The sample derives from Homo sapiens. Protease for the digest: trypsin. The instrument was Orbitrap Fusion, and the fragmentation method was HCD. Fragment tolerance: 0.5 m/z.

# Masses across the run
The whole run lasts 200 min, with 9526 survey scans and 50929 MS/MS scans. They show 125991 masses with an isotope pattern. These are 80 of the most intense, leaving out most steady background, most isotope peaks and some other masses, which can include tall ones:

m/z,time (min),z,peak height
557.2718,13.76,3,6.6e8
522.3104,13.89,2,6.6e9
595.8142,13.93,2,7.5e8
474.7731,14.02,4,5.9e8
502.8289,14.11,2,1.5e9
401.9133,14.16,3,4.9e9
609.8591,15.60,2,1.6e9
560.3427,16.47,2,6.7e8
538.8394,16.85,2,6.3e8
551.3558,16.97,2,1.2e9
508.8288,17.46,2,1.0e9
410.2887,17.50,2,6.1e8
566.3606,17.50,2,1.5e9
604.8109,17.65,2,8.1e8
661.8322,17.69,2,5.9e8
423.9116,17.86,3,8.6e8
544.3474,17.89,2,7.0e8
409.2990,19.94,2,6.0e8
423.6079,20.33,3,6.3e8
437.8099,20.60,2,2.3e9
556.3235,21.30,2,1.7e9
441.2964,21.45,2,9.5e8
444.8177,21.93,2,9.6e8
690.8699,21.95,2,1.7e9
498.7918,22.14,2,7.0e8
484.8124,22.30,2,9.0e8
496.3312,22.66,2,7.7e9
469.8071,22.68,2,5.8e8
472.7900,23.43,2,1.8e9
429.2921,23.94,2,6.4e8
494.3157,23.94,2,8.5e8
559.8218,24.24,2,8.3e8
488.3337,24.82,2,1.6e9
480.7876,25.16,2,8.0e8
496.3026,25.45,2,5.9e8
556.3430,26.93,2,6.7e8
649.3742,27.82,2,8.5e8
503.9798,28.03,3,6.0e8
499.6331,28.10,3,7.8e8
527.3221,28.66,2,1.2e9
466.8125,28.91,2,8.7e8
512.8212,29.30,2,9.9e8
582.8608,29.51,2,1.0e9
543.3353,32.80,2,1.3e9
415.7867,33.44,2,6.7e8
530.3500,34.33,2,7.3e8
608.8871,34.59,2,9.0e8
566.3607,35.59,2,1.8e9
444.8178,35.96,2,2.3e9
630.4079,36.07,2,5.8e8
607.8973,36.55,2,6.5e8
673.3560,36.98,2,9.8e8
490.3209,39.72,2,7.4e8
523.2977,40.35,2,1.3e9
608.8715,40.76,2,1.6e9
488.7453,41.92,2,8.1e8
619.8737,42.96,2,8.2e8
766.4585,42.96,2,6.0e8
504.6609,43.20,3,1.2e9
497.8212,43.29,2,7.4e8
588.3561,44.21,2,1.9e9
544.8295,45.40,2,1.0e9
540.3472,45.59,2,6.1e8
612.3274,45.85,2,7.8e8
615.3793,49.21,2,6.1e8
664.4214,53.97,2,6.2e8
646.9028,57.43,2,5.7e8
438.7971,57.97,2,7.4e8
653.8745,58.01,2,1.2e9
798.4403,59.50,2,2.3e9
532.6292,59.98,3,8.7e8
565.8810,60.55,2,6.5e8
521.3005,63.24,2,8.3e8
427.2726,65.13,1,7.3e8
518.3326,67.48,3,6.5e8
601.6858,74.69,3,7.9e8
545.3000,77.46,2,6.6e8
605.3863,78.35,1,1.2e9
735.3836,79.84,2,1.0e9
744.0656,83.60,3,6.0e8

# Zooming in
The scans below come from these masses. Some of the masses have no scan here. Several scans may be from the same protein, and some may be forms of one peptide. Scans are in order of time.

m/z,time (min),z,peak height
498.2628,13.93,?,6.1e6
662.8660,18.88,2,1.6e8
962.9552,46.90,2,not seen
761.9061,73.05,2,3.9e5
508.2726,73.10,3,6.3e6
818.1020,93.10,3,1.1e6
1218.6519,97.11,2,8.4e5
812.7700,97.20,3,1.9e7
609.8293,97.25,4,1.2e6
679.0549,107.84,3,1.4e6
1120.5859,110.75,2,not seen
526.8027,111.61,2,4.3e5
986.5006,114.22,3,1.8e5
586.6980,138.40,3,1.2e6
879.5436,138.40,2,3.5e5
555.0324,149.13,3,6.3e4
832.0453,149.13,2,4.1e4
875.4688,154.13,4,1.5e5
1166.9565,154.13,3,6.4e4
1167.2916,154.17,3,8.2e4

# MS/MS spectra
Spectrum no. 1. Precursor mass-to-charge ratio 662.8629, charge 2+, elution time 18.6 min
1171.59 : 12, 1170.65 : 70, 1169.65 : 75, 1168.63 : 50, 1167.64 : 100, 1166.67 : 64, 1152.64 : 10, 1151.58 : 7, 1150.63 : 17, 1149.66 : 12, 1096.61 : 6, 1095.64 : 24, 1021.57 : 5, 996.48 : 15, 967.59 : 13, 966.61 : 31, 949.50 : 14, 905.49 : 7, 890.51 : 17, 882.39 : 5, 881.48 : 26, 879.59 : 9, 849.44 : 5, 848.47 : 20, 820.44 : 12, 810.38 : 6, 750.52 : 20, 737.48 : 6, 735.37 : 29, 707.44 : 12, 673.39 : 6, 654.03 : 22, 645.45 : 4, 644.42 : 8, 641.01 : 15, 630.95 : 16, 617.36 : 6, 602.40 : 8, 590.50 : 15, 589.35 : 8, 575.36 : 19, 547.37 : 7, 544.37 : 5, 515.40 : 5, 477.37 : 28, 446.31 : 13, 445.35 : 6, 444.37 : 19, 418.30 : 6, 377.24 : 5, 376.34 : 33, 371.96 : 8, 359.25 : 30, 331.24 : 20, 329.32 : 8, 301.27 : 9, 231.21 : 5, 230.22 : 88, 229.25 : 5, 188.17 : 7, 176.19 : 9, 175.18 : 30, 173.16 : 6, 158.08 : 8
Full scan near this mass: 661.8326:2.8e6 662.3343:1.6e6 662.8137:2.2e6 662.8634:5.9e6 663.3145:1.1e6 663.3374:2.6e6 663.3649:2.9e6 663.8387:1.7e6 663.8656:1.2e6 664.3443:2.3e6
Peptide candidates:
  [+229.1629]-ESEC[+57.0215]ITK[+229.1629] (confidence 0.99)
Protein: Small subunit processome component 20 homolog (UTP20, O75691)
Interpreted peaks: {"y1": 376.34, "y2": 477.37, "y3": 590.50, "y4": 750.52, "y5": 879.59, "y6": 966.61, "b1": 359.25, "b2": 446.31, "b3": 575.36, "b4": 735.37, "b5": 848.47, "b6": 949.50, "a1": 331.24, "a2": 418.30, "a3": 547.37, "a5": 820.44, "precursor-H2O++": 654.03, "y1 iso1": 377.24, "b5 iso1": 849.44, "y6 iso1": 967.59}

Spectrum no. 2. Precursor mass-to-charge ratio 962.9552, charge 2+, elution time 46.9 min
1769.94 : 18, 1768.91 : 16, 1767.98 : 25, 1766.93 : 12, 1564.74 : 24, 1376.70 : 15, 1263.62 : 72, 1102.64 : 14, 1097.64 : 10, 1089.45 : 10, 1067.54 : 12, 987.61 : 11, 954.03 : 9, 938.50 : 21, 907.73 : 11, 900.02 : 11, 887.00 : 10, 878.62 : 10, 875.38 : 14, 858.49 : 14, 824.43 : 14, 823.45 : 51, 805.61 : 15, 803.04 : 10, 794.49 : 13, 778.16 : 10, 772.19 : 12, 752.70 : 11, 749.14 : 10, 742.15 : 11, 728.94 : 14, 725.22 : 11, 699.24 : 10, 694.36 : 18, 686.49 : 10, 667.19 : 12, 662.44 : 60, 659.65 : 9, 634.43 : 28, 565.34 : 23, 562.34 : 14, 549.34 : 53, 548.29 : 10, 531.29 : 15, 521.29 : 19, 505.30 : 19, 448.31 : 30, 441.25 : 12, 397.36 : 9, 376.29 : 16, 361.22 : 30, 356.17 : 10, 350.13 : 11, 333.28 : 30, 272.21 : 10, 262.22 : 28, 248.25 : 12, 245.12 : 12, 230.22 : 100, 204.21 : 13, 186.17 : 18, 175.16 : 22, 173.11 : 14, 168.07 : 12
Peptide candidates:
  [+229.1629]-MSTLPVEDEESSESR (confidence 0.99)
Protein: General transcription factor II-I (GTF2I, P78347)
Interpreted peaks: {"y1": 175.16, "y2": 262.22, "y5": 565.34, "y6": 694.36, "y7": 823.45, "y8": 938.50, "y9": 1067.54, "y11": 1263.62, "y12": 1376.70, "y14": 1564.74, "b1": 361.22, "b2": 448.31, "b3": 549.34, "b4": 662.44, "b6": 858.49, "b7": 987.61, "b8": 1102.64, "y2-NH3": 245.12, "y5-NH3": 548.29, "b3-H2O": 531.29, "a1": 333.28, "a3": 521.29, "a4": 634.43, "precursor-H2O++": 954.03, "y7 iso1": 824.43}

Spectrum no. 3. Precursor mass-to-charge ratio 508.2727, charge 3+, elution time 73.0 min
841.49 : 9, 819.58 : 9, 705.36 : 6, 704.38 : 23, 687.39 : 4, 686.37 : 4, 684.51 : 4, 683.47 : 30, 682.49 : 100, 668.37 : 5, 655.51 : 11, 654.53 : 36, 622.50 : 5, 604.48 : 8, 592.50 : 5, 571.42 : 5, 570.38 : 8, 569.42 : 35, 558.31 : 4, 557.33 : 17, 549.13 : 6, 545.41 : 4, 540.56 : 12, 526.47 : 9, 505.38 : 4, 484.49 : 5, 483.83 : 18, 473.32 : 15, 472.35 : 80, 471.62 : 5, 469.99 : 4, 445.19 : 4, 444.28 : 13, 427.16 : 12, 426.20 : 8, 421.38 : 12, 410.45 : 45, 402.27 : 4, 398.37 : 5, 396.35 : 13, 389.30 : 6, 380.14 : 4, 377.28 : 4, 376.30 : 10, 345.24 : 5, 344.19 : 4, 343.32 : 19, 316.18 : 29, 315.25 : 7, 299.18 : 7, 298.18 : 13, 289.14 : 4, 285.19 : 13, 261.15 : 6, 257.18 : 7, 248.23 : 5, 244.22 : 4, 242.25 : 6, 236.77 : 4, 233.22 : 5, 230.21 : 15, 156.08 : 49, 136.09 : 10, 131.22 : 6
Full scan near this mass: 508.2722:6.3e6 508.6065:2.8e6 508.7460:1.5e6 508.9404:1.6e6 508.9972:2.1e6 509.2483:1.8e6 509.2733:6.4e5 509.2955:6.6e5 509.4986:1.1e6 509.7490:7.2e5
Peptide candidates:
  [+229.1629]-LEPLHFLQC[+57.0215]H (confidence 0.99)
Protein: Leucine-rich repeat and WD repeat-containing protein 1 (LRWD1, Q9UFC0)
Interpreted peaks: {"y1": 156.08, "y2": 316.18, "y3": 444.28, "y4": 557.33, "y5": 704.38, "y6": 841.49, "y6++": 421.38, "y8++": 526.47, "b1": 343.32, "b2": 472.35, "b3": 569.42, "b3++": 285.19, "b4": 682.49, "b5": 819.58, "b5++": 410.45, "b6++": 483.83, "b7++": 540.56, "b8++": 604.48, "y2-H2O": 298.18, "y3-H2O": 426.20, "y3-NH3": 427.16, "y5-NH3": 687.39, "a1": 315.25, "a4": 654.53, "y3 iso1": 445.19, "b2 iso1": 473.32, "y4 iso1": 558.31, "b3 iso1": 570.38, "b4 iso1": 683.47, "y5 iso1": 705.36}

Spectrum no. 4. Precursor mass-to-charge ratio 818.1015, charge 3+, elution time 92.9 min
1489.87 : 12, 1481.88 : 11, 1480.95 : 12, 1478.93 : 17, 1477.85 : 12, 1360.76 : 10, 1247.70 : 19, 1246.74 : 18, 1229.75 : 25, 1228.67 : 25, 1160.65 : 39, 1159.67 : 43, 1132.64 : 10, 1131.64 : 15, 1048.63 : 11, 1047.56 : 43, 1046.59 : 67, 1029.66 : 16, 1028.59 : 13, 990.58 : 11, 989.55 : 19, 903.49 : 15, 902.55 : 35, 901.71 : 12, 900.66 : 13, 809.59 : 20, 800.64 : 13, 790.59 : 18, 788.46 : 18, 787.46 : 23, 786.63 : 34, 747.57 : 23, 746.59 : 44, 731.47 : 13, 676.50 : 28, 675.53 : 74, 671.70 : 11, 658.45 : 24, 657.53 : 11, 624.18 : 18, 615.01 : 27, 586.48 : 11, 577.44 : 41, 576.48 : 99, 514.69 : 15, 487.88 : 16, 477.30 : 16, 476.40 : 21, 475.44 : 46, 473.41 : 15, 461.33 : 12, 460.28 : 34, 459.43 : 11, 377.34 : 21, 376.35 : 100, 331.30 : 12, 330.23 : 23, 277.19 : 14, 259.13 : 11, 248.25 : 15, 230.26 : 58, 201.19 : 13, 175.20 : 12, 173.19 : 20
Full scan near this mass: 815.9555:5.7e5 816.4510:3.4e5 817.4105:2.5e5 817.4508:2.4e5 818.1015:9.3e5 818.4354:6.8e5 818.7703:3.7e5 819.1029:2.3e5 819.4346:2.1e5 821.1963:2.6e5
Peptide candidates:
  [+229.1629]-TEPTEDSGISLEM[+15.9949]AAVTVK[+229.1629] (confidence 0.99)
Protein: General transcription factor II-I (GTF2I, P78347)
Interpreted peaks: {"y1": 376.35, "y2": 475.44, "y3": 576.48, "y4": 675.53, "y5": 746.59, "b2": 460.28, "b4": 658.45, "b6": 902.55, "b7": 989.55, "b8": 1046.59, "b9": 1159.67, "b10": 1246.74, "b10++": 624.18, "y4-H2O": 657.53, "y6-NH3": 800.64, "b8-H2O": 1028.59, "b10-H2O": 1228.67, "b10-H2O++": 615.01, "b13-H2O++": 809.59, "y1 iso1": 377.34, "b2 iso1": 461.33, "y3 iso1": 577.44, "y4 iso1": 676.50, "y5 iso1": 747.57, "b6 iso1": 903.49, "b7 iso1": 990.58, "b8 iso1": 1047.56, "b9 iso1": 1160.65}

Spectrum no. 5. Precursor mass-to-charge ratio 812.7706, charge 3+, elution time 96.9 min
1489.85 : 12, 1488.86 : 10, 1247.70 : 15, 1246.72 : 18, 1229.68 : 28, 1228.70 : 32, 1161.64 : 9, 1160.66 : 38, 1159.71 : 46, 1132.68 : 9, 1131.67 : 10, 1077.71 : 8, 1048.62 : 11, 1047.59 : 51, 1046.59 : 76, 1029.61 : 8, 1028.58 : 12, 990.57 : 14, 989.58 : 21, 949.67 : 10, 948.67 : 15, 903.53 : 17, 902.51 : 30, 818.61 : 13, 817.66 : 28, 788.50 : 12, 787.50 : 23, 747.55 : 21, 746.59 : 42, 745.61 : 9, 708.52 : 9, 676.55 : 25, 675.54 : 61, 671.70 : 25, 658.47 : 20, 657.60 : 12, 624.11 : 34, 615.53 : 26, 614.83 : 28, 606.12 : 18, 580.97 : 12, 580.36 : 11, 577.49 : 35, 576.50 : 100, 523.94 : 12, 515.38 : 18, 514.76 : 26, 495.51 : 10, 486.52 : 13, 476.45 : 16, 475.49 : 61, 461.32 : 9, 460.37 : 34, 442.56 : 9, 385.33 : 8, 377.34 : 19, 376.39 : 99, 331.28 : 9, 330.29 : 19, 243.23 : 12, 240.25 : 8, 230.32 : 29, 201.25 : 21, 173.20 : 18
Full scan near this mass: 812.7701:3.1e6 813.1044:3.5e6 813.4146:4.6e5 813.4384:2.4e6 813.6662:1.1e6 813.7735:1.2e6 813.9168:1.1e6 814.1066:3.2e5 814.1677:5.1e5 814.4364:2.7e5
Relative to scan 4, the neutral mass is about 15.99 Da lighter. Recurring here: that scan's b9, b10, b10++, y1, y2, y3, y4 and y5.
Peptide candidates:
  [+229.1629]-TEPTEDSGISLEMAAVTVK[+229.1629] (confidence 0.99)
Protein: General transcription factor II-I (GTF2I, P78347)
Interpreted peaks: {"y1": 376.39, "y2": 475.49, "y3": 576.50, "y4": 675.54, "y5": 746.59, "y6": 817.66, "y7": 948.67, "y8": 1077.71, "b2": 460.37, "b4": 658.47, "b5": 787.50, "b6": 902.51, "b7": 989.58, "b7++": 495.51, "b8": 1046.59, "b9": 1159.71, "b9++": 580.36, "b10": 1246.72, "b10++": 624.11, "b12": 1488.86, "y4-H2O": 657.60, "b8-H2O": 1028.58, "b10-H2O": 1228.70, "y1 iso1": 377.34, "b2 iso1": 461.32, "y2 iso1": 476.45, "y3 iso1": 577.49, "y4 iso1": 676.55, "y5 iso1": 747.55, "b5 iso1": 788.50, "y6 iso1": 818.61, "b6 iso1": 903.53, "y7 iso1": 949.67, "b7 iso1": 990.57, "b8-H2O iso1": 1029.61, "b8 iso1": 1047.59, "b9 iso1": 1160.66, "b10-H2O iso1": 1229.68, "b10 iso1": 1247.70}

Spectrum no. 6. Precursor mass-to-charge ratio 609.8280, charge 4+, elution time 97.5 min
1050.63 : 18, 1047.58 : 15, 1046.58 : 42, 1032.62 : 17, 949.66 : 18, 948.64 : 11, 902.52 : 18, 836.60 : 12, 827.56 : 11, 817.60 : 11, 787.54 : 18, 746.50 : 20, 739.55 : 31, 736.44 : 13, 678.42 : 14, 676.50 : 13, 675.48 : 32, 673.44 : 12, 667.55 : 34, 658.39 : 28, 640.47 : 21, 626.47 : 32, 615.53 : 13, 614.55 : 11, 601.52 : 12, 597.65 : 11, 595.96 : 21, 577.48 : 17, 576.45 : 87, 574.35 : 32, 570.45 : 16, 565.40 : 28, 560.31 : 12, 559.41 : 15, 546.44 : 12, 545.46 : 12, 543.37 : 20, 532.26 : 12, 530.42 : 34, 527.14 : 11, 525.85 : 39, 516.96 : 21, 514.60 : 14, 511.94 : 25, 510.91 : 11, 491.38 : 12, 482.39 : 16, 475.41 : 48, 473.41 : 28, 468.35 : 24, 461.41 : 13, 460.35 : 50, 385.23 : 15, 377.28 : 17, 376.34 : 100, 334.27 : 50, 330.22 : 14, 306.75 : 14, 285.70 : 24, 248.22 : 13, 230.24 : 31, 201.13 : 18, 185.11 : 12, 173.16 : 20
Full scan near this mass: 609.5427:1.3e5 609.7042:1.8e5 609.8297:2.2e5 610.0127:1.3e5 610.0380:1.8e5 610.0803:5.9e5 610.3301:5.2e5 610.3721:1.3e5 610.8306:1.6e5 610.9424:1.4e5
The same neutral mass as scan 5, at another charge. Shared peaks include that scan's b8, y1, y2, y3, y4, y5, y6 and y7.
Peptide candidates:
  [+229.1629]-TEPTEDSGISLEMAAVTVK[+229.1629] (confidence 0.99)
Protein: General transcription factor II-I (GTF2I, P78347)
Interpreted peaks: {"y1": 376.34, "y2": 475.41, "y3": 576.45, "y4": 675.48, "y5": 746.50, "y6": 817.60, "y7": 948.64, "y9++": 595.96, "b2": 460.35, "b4": 658.39, "b5": 787.54, "b6": 902.52, "b8": 1046.58, "y3-NH3": 559.41, "y1 iso1": 377.28, "b2 iso1": 461.41, "y3 iso1": 577.48, "y4 iso1": 676.50, "b8 iso1": 1047.58}

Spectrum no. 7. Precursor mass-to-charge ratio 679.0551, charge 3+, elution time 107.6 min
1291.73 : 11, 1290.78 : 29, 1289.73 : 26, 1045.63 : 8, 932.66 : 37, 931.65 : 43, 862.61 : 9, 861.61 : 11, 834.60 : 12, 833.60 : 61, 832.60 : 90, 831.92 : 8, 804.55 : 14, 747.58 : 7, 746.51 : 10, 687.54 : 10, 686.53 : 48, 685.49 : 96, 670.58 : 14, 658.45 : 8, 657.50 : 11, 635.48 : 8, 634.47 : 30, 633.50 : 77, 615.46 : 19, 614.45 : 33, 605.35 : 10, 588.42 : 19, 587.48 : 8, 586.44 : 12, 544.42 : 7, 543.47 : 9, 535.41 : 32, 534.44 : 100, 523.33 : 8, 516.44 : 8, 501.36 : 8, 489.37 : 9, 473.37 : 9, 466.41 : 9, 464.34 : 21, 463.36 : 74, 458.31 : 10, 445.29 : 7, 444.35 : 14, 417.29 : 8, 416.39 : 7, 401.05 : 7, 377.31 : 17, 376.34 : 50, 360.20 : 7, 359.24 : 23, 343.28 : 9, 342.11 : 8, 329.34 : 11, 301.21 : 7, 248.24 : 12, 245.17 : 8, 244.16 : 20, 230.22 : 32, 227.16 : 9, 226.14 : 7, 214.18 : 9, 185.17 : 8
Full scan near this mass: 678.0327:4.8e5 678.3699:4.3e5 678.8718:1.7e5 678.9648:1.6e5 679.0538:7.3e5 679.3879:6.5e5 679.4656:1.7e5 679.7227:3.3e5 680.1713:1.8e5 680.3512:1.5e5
Peptide candidates:
  [+229.1629]-VDGLAFVNEDIVASK[+229.1629] (confidence 0.99)
Protein: Leucine-rich repeat and WD repeat-containing protein 1 (LRWD1, Q9UFC0)
Interpreted peaks: {"y1": 376.34, "y2": 463.36, "y3": 534.44, "y4": 633.50, "y5": 746.51, "y6": 861.61, "b1": 329.34, "b2": 444.35, "b3": 501.36, "b4": 614.45, "b5": 685.49, "b5++": 343.28, "b6": 832.60, "b7": 931.65, "b7++": 466.41, "b8": 1045.63, "b8++": 523.33, "b10": 1289.73, "y1-NH3": 359.24, "y3-H2O": 516.44, "a1": 301.21, "a2": 416.39, "a3": 473.37, "a4": 586.44, "a5": 657.50, "a6": 804.55, "y1-NH3 iso1": 360.20, "y1 iso1": 377.31, "y2 iso1": 464.34, "y3 iso1": 535.41, "y4 iso1": 634.47, "b5 iso1": 686.53, "b6 iso1": 833.60}

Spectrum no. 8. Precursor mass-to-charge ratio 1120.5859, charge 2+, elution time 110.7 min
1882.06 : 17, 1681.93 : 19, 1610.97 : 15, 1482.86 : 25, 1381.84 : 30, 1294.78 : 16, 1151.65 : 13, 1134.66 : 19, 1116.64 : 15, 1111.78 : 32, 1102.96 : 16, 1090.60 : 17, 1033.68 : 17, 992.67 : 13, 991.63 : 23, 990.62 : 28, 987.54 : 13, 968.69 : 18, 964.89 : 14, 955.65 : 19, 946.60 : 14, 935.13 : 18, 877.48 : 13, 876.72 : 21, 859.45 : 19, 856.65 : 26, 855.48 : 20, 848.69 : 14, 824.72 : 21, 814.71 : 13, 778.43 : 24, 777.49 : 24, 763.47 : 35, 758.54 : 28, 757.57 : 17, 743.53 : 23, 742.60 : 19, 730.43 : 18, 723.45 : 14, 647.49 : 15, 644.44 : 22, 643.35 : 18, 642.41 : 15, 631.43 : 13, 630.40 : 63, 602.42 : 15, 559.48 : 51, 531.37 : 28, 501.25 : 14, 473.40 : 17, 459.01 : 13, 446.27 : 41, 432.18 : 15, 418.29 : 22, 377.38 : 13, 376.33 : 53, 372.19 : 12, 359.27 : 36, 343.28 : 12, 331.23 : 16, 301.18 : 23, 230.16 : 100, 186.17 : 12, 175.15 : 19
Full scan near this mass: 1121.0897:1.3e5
Peptide candidates:
  [+229.1629]-ESLAQTSSTITESLMGISR (confidence 0.99)
Protein: Vesicle transport protein SEC20 (BNIP1, Q12981)
Interpreted peaks: {"y1": 175.15, "y7": 763.47, "y12": 1294.78, "y13": 1381.84, "y14": 1482.86, "y15": 1610.97, "y16": 1681.93, "y18": 1882.06, "b1": 359.27, "b2": 446.27, "b3": 559.48, "b4": 630.40, "b5": 758.54, "b6": 859.45, "b7": 946.60, "b8": 1033.68, "b9": 1134.66, "b9-H2O": 1116.64, "a1": 331.23, "a2": 418.29, "a3": 531.37, "a4": 602.42, "a5": 730.43, "precursor-H2O++": 1111.78, "b4 iso1": 631.43}

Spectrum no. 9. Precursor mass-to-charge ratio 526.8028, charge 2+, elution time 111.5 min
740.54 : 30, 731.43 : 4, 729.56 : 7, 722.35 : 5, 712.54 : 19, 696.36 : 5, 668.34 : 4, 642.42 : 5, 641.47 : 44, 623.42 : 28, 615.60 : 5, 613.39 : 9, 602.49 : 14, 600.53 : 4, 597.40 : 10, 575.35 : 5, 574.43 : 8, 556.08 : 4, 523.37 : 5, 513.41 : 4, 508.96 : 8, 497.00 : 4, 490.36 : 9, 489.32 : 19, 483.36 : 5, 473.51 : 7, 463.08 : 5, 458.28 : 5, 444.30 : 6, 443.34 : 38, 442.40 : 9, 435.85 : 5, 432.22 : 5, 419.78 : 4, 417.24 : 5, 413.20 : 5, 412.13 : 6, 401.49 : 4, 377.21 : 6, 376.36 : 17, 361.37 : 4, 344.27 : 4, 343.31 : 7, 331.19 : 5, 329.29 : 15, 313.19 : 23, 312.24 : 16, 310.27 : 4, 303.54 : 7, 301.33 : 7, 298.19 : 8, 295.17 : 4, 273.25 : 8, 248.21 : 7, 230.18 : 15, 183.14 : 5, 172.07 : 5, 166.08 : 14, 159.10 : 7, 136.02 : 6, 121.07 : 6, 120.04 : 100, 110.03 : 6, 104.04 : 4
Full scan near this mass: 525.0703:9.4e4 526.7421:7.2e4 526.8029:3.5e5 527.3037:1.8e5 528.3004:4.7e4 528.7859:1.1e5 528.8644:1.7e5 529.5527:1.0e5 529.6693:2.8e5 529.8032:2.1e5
Peptide candidates:
  [+229.1629]-VNPTVFF (confidence 0.99)
Protein: Peptidyl-prolyl cis-trans isomerase A (PPIA, P62937)
Interpreted peaks: {"y1": 166.08, "y2": 313.19, "y4": 513.41, "b1": 329.29, "b2": 443.34, "b4": 641.47, "b5": 740.54, "y2-H2O": 295.17, "b3-NH3": 523.37, "b4-H2O": 623.42, "a1": 301.33, "a4": 613.39, "a5": 712.54, "imm(F)": 120.04, "b2 iso1": 444.30, "b4 iso1": 642.42}

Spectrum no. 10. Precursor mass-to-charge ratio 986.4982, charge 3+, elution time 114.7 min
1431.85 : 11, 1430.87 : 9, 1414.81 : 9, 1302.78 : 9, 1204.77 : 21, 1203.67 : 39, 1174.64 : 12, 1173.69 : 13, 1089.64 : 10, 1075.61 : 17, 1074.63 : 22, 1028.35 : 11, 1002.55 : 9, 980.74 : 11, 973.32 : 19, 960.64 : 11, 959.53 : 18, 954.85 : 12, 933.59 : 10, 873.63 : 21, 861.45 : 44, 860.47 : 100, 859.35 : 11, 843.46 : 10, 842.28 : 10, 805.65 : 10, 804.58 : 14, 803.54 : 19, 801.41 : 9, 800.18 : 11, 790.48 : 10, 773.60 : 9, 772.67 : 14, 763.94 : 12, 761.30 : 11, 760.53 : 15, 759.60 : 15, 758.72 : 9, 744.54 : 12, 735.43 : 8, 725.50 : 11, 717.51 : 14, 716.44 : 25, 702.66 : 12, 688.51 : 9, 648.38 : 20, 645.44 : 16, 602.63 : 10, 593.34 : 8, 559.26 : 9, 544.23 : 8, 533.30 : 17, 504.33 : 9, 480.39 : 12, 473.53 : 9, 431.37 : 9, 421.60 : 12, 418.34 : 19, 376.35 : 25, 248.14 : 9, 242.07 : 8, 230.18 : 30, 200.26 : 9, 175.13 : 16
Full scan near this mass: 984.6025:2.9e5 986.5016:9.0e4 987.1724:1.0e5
Peptide candidates:
  [+229.1629]-VNTTASGVEDLNIIQVTIPDDDNER (confidence 0.99)
Protein: General transcription factor II-I (GTF2I, P78347)
Interpreted peaks: {"y1": 175.13, "y3": 418.34, "y4": 533.30, "y5": 648.38, "y8": 973.32, "y9": 1074.63, "y10": 1173.69, "y12": 1414.81, "b3": 544.23, "b4": 645.44, "b5": 716.44, "b6": 803.54, "b8": 959.53, "b10": 1203.67, "b12": 1430.87, "b13++": 772.67, "b16-H2O++": 933.59, "a5": 688.51, "y7 or b7": 860.47, "precursor-H2O+++": 980.74, "b5 iso1": 717.51, "b8 iso1": 960.64, "y9 iso1": 1075.61, "b10 iso1": 1204.77}

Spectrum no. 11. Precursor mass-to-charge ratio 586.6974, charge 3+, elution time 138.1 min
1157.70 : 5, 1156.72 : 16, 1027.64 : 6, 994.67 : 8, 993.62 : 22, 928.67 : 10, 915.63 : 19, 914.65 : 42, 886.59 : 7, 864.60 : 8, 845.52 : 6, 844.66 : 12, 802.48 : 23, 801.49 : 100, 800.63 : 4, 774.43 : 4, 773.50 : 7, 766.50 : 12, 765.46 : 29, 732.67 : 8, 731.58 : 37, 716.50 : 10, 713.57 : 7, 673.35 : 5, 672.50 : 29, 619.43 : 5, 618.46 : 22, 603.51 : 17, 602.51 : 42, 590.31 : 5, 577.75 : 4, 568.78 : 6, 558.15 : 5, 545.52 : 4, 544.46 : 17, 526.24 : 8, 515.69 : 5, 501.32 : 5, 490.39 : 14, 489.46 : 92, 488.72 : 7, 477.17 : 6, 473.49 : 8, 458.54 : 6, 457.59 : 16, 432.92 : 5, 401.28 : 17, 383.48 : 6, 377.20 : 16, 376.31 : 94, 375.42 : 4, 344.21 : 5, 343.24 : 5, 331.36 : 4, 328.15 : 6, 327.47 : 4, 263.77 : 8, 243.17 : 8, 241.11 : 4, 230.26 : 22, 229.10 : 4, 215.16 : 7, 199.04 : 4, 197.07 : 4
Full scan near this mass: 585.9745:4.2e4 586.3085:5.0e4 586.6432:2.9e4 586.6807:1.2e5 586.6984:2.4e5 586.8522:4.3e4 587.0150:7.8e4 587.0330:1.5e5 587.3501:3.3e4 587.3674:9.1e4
Peptide candidates:
  [+229.1629]-NLSQEIIELLK[+229.1629] (confidence 0.99)
Protein: Small subunit processome component 20 homolog (UTP20, O75691)
Interpreted peaks: {"y1": 376.31, "y2": 489.46, "y3": 602.51, "y4": 731.58, "y5": 844.66, "b3": 544.46, "b4": 672.50, "b5": 801.49, "b5++": 401.28, "b6": 914.65, "b7": 1027.64, "b8": 1156.72, "y4-H2O": 713.57, "y1 iso1": 377.20, "y2 iso1": 490.39, "b3 iso1": 545.52, "y3 iso1": 603.51, "b4 iso1": 673.35, "y4 iso1": 732.67, "b5 iso1": 802.48, "y5 iso1": 845.52, "b6 iso1": 915.63, "b8 iso1": 1157.70}

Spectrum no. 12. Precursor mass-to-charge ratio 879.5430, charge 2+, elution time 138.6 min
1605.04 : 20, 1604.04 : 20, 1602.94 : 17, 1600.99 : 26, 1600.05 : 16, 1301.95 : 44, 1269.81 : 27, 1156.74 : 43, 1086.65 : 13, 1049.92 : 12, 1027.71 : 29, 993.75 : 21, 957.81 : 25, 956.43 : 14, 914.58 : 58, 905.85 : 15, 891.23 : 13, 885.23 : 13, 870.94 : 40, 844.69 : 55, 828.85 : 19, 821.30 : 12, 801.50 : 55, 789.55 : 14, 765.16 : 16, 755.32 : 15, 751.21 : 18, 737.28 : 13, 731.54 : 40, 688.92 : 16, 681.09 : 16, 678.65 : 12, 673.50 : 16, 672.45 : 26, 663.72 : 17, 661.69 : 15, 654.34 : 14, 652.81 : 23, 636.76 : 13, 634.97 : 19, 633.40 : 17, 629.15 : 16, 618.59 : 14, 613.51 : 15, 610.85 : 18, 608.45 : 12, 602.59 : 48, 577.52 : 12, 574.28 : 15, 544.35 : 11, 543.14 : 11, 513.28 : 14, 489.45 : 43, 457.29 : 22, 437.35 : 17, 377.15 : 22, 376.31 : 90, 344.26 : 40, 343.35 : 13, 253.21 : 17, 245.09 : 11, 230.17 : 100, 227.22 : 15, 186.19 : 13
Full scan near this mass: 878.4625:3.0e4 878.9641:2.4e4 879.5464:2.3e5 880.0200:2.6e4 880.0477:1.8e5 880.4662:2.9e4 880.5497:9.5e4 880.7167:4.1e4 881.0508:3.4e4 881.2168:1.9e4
The same neutral mass as scan 11, in a different charge state. Recurring here: scan 11's b6, b7, b8, y1, y2, y3, y4 and y5.
Peptide candidates:
  [+229.1629]-NLSQEIIELLK[+229.1629] (confidence 0.99)
Protein: Small subunit processome component 20 homolog (UTP20, O75691)
Interpreted peaks: {"y1": 376.31, "y2": 489.45, "y3": 602.59, "y4": 731.54, "y5": 844.69, "y6": 957.81, "y7": 1086.65, "y9": 1301.95, "b1": 344.26, "b2": 457.29, "b4": 672.45, "b5": 801.50, "b6": 914.58, "b7": 1027.71, "b8": 1156.74, "b9": 1269.81, "precursor-H2O++": 870.94, "y1 iso1": 377.15}

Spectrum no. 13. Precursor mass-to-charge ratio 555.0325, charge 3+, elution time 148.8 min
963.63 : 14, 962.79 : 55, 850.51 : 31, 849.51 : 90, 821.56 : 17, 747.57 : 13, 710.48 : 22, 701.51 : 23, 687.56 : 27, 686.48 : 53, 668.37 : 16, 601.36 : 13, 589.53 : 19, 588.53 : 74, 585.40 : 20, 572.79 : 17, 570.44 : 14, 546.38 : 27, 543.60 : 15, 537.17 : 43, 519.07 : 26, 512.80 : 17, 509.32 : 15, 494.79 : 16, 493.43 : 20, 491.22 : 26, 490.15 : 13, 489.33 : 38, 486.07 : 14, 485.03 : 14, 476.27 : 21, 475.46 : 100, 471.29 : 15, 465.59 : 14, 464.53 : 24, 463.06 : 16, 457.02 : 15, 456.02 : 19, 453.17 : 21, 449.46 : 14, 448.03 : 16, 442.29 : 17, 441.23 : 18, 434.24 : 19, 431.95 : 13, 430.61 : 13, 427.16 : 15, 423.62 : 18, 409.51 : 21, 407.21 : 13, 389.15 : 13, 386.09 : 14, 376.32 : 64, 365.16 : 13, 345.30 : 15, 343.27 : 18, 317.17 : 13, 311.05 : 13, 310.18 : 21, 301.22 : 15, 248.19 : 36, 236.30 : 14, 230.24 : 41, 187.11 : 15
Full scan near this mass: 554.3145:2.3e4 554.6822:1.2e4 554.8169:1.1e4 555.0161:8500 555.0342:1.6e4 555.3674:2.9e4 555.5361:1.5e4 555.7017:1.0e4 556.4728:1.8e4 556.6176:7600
Peptide candidates:
  [+229.1629]-LLETYLILVK[+229.1629] (confidence 0.99)
Protein: Small subunit processome component 20 homolog (UTP20, O75691)
Interpreted peaks: {"y1": 376.32, "y2": 475.46, "y3": 588.53, "y4": 701.51, "y6++": 489.33, "b1": 343.27, "b3": 585.40, "b4": 686.48, "b5": 849.51, "y3-H2O": 570.44, "y2 iso1": 476.27, "y3 iso1": 589.53, "b4 iso1": 687.56, "b5 iso1": 850.51}

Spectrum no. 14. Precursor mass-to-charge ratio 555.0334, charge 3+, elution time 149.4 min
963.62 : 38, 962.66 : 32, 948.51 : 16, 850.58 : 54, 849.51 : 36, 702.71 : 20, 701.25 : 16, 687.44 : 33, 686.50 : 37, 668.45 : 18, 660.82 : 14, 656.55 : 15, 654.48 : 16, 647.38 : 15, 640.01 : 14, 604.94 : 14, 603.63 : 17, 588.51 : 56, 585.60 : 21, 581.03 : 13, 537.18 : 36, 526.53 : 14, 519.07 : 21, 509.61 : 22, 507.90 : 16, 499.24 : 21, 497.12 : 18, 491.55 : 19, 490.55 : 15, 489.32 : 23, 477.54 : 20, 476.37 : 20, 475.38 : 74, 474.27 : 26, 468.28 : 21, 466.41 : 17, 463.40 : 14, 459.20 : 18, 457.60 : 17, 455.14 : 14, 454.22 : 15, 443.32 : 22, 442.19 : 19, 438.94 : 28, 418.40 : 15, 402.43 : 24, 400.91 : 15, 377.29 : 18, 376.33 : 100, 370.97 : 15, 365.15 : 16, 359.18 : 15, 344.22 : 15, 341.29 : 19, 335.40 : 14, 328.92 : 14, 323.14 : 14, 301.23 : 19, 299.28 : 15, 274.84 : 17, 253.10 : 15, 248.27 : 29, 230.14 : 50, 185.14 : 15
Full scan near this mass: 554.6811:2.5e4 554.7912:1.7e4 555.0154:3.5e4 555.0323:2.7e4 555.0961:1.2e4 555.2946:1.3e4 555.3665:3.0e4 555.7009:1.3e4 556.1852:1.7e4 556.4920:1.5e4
The same precursor as scan 13. Recurring here: scan 13's b4, b5, y1, y2, y3 and y6++.
Peptide candidates:
  [+229.1629]-LLETYLILVK[+229.1629] (confidence 0.99)
Protein: Small subunit processome component 20 homolog (UTP20, O75691)
Interpreted peaks: {"y1": 376.33, "y2": 475.38, "y3": 588.51, "y6++": 489.32, "b4": 686.50, "b5": 849.51, "b6": 962.66, "b4-H2O": 668.45, "y1 iso1": 377.29, "y2 iso1": 476.37}

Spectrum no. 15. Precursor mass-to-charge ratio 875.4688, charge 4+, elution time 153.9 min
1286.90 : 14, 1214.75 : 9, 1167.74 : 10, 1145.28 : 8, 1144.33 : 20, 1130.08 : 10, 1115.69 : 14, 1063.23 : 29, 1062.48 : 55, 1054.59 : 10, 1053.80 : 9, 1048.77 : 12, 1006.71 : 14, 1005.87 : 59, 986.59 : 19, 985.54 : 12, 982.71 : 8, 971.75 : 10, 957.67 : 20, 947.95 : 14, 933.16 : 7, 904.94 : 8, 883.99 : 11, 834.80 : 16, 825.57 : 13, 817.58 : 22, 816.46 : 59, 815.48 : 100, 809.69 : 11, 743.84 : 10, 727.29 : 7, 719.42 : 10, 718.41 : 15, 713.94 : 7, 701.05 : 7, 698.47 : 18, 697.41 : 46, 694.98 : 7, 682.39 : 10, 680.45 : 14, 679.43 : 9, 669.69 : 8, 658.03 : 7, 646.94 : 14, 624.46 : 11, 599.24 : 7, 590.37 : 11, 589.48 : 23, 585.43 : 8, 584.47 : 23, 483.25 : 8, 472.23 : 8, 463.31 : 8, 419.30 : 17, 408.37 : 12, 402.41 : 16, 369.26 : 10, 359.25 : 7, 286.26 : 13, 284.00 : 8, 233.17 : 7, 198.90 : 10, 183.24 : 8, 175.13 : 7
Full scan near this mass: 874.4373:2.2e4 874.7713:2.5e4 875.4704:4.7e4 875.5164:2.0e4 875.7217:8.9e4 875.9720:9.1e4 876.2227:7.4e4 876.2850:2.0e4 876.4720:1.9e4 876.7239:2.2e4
Peptide candidates:
  [+229.1629]-GPVTIPYPLFQSHVEDLYVEGLPEGIPFR (confidence 0.99)
Protein: General transcription factor II-I (GTF2I, P78347)
Interpreted peaks: {"y1": 175.13, "y3": 419.30, "y5": 589.48, "y6": 718.41, "y7": 815.48, "y7++": 408.37, "b3": 483.25, "b4": 584.47, "b5": 697.41, "b7": 957.67, "b8": 1054.59, "b9": 1167.74, "b14++": 883.99, "b15++": 947.95, "b16++": 1005.87, "b17++": 1062.48, "b5-H2O": 679.43, "y9 or y17++": 985.54, "b4 iso1": 585.43, "y5 iso1": 590.37, "b5 iso1": 698.47, "y7 iso1": 816.46}

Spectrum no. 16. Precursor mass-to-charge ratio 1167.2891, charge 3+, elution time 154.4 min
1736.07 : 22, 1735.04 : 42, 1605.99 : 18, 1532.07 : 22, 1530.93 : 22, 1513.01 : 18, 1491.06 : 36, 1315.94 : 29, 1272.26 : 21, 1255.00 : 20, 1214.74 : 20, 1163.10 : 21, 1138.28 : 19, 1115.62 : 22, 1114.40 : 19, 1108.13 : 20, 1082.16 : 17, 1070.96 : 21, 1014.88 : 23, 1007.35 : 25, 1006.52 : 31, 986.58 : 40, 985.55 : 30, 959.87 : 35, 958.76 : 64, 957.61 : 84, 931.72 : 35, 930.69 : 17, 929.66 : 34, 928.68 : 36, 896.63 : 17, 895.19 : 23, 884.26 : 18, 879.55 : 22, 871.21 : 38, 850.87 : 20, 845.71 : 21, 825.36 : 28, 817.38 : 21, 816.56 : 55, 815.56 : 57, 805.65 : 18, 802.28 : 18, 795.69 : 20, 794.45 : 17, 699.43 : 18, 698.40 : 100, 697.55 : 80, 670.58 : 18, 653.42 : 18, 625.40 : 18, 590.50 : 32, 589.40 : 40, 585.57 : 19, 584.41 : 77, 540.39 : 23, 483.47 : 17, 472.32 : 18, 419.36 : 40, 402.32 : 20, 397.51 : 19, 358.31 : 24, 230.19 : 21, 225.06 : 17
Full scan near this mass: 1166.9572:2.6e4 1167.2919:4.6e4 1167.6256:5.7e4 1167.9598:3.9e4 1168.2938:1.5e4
Peptide candidates:
  [+229.1629]-GPVTIPYPLFQSHVEDLYVEGLPEGIPFR as its M+1 isotope (confidence 0.30)
  anything else (confidence 0.70)
Protein: General transcription factor II-I (GTF2I, P78347), if the peptide is right
Interpreted peaks: {"y3": 419.36, "y5": 589.40, "y7": 815.56, "y8": 928.68, "y26+++": 1006.52, "b3": 483.47, "b4": 584.41, "b5": 697.55, "b7": 957.61, "y3-NH3": 402.32, "y9 or y17++": 985.55, "b4 iso1": 585.57, "b7 iso1": 958.76}

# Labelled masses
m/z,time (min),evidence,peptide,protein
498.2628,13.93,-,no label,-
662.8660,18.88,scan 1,[+229.1629]-ESEC[+57.0215]ITK[+229.1629],UTP20
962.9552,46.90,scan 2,[+229.1629]-MSTLPVEDEESSESR,GTF2I
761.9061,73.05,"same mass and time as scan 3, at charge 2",[+229.1629]-LEPLHFLQC[+57.0215]H,LRWD1
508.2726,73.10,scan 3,[+229.1629]-LEPLHFLQC[+57.0215]H,LRWD1
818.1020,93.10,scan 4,[+229.1629]-TEPTEDSGISLEM[+15.9949]AAVTVK[+229.1629],GTF2I
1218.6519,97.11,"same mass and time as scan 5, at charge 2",[+229.1629]-TEPTEDSGISLEMAAVTVK[+229.1629],GTF2I
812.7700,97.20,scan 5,[+229.1629]-TEPTEDSGISLEMAAVTVK[+229.1629],GTF2I
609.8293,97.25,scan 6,[+229.1629]-TEPTEDSGISLEMAAVTVK[+229.1629],GTF2I
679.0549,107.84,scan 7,[+229.1629]-VDGLAFVNEDIVASK[+229.1629],LRWD1
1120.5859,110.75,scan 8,[+229.1629]-ESLAQTSSTITESLMGISR,BNIP1
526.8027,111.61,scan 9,[+229.1629]-VNPTVFF,PPIA
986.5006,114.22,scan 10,[+229.1629]-VNTTASGVEDLNIIQVTIPDDDNER,GTF2I
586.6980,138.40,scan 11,[+229.1629]-NLSQEIIELLK[+229.1629],UTP20
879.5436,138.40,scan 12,[+229.1629]-NLSQEIIELLK[+229.1629],UTP20
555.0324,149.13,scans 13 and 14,[+229.1629]-LLETYLILVK[+229.1629],UTP20
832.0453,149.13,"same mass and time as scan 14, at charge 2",[+229.1629]-LLETYLILVK[+229.1629],UTP20
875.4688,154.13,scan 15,[+229.1629]-GPVTIPYPLFQSHVEDLYVEGLPEGIPFR,GTF2I
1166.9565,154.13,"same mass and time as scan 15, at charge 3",[+229.1629]-GPVTIPYPLFQSHVEDLYVEGLPEGIPFR,GTF2I
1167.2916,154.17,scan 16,[+229.1629]-GPVTIPYPLFQSHVEDLYVEGLPEGIPFR as its M+1 isotope (only a guess),"GTF2I, if the peptide is right"

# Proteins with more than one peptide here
- Scans 1, 11, 12, 13 and 14: 3 peptides of Small subunit processome component 20 homolog (UTP20, O75691). These scans cover residues 322-331, 1754-1760 and 2691-2701 of its 2785 residues.
- Scans 2, 4, 5, 6, 10 and 15: 4 peptides of General transcription factor II-I (GTF2I, P78347). These scans cover residues 6-20, 222-240, 381-409 and 834-858 of its 998 residues. Scan 16 may belong here too.
- Scans 3 and 7: 2 peptides of Leucine-rich repeat and WD repeat-containing protein 1 (LRWD1, Q9UFC0). These scans cover residues 273-282 and 500-514 of its 647 residues.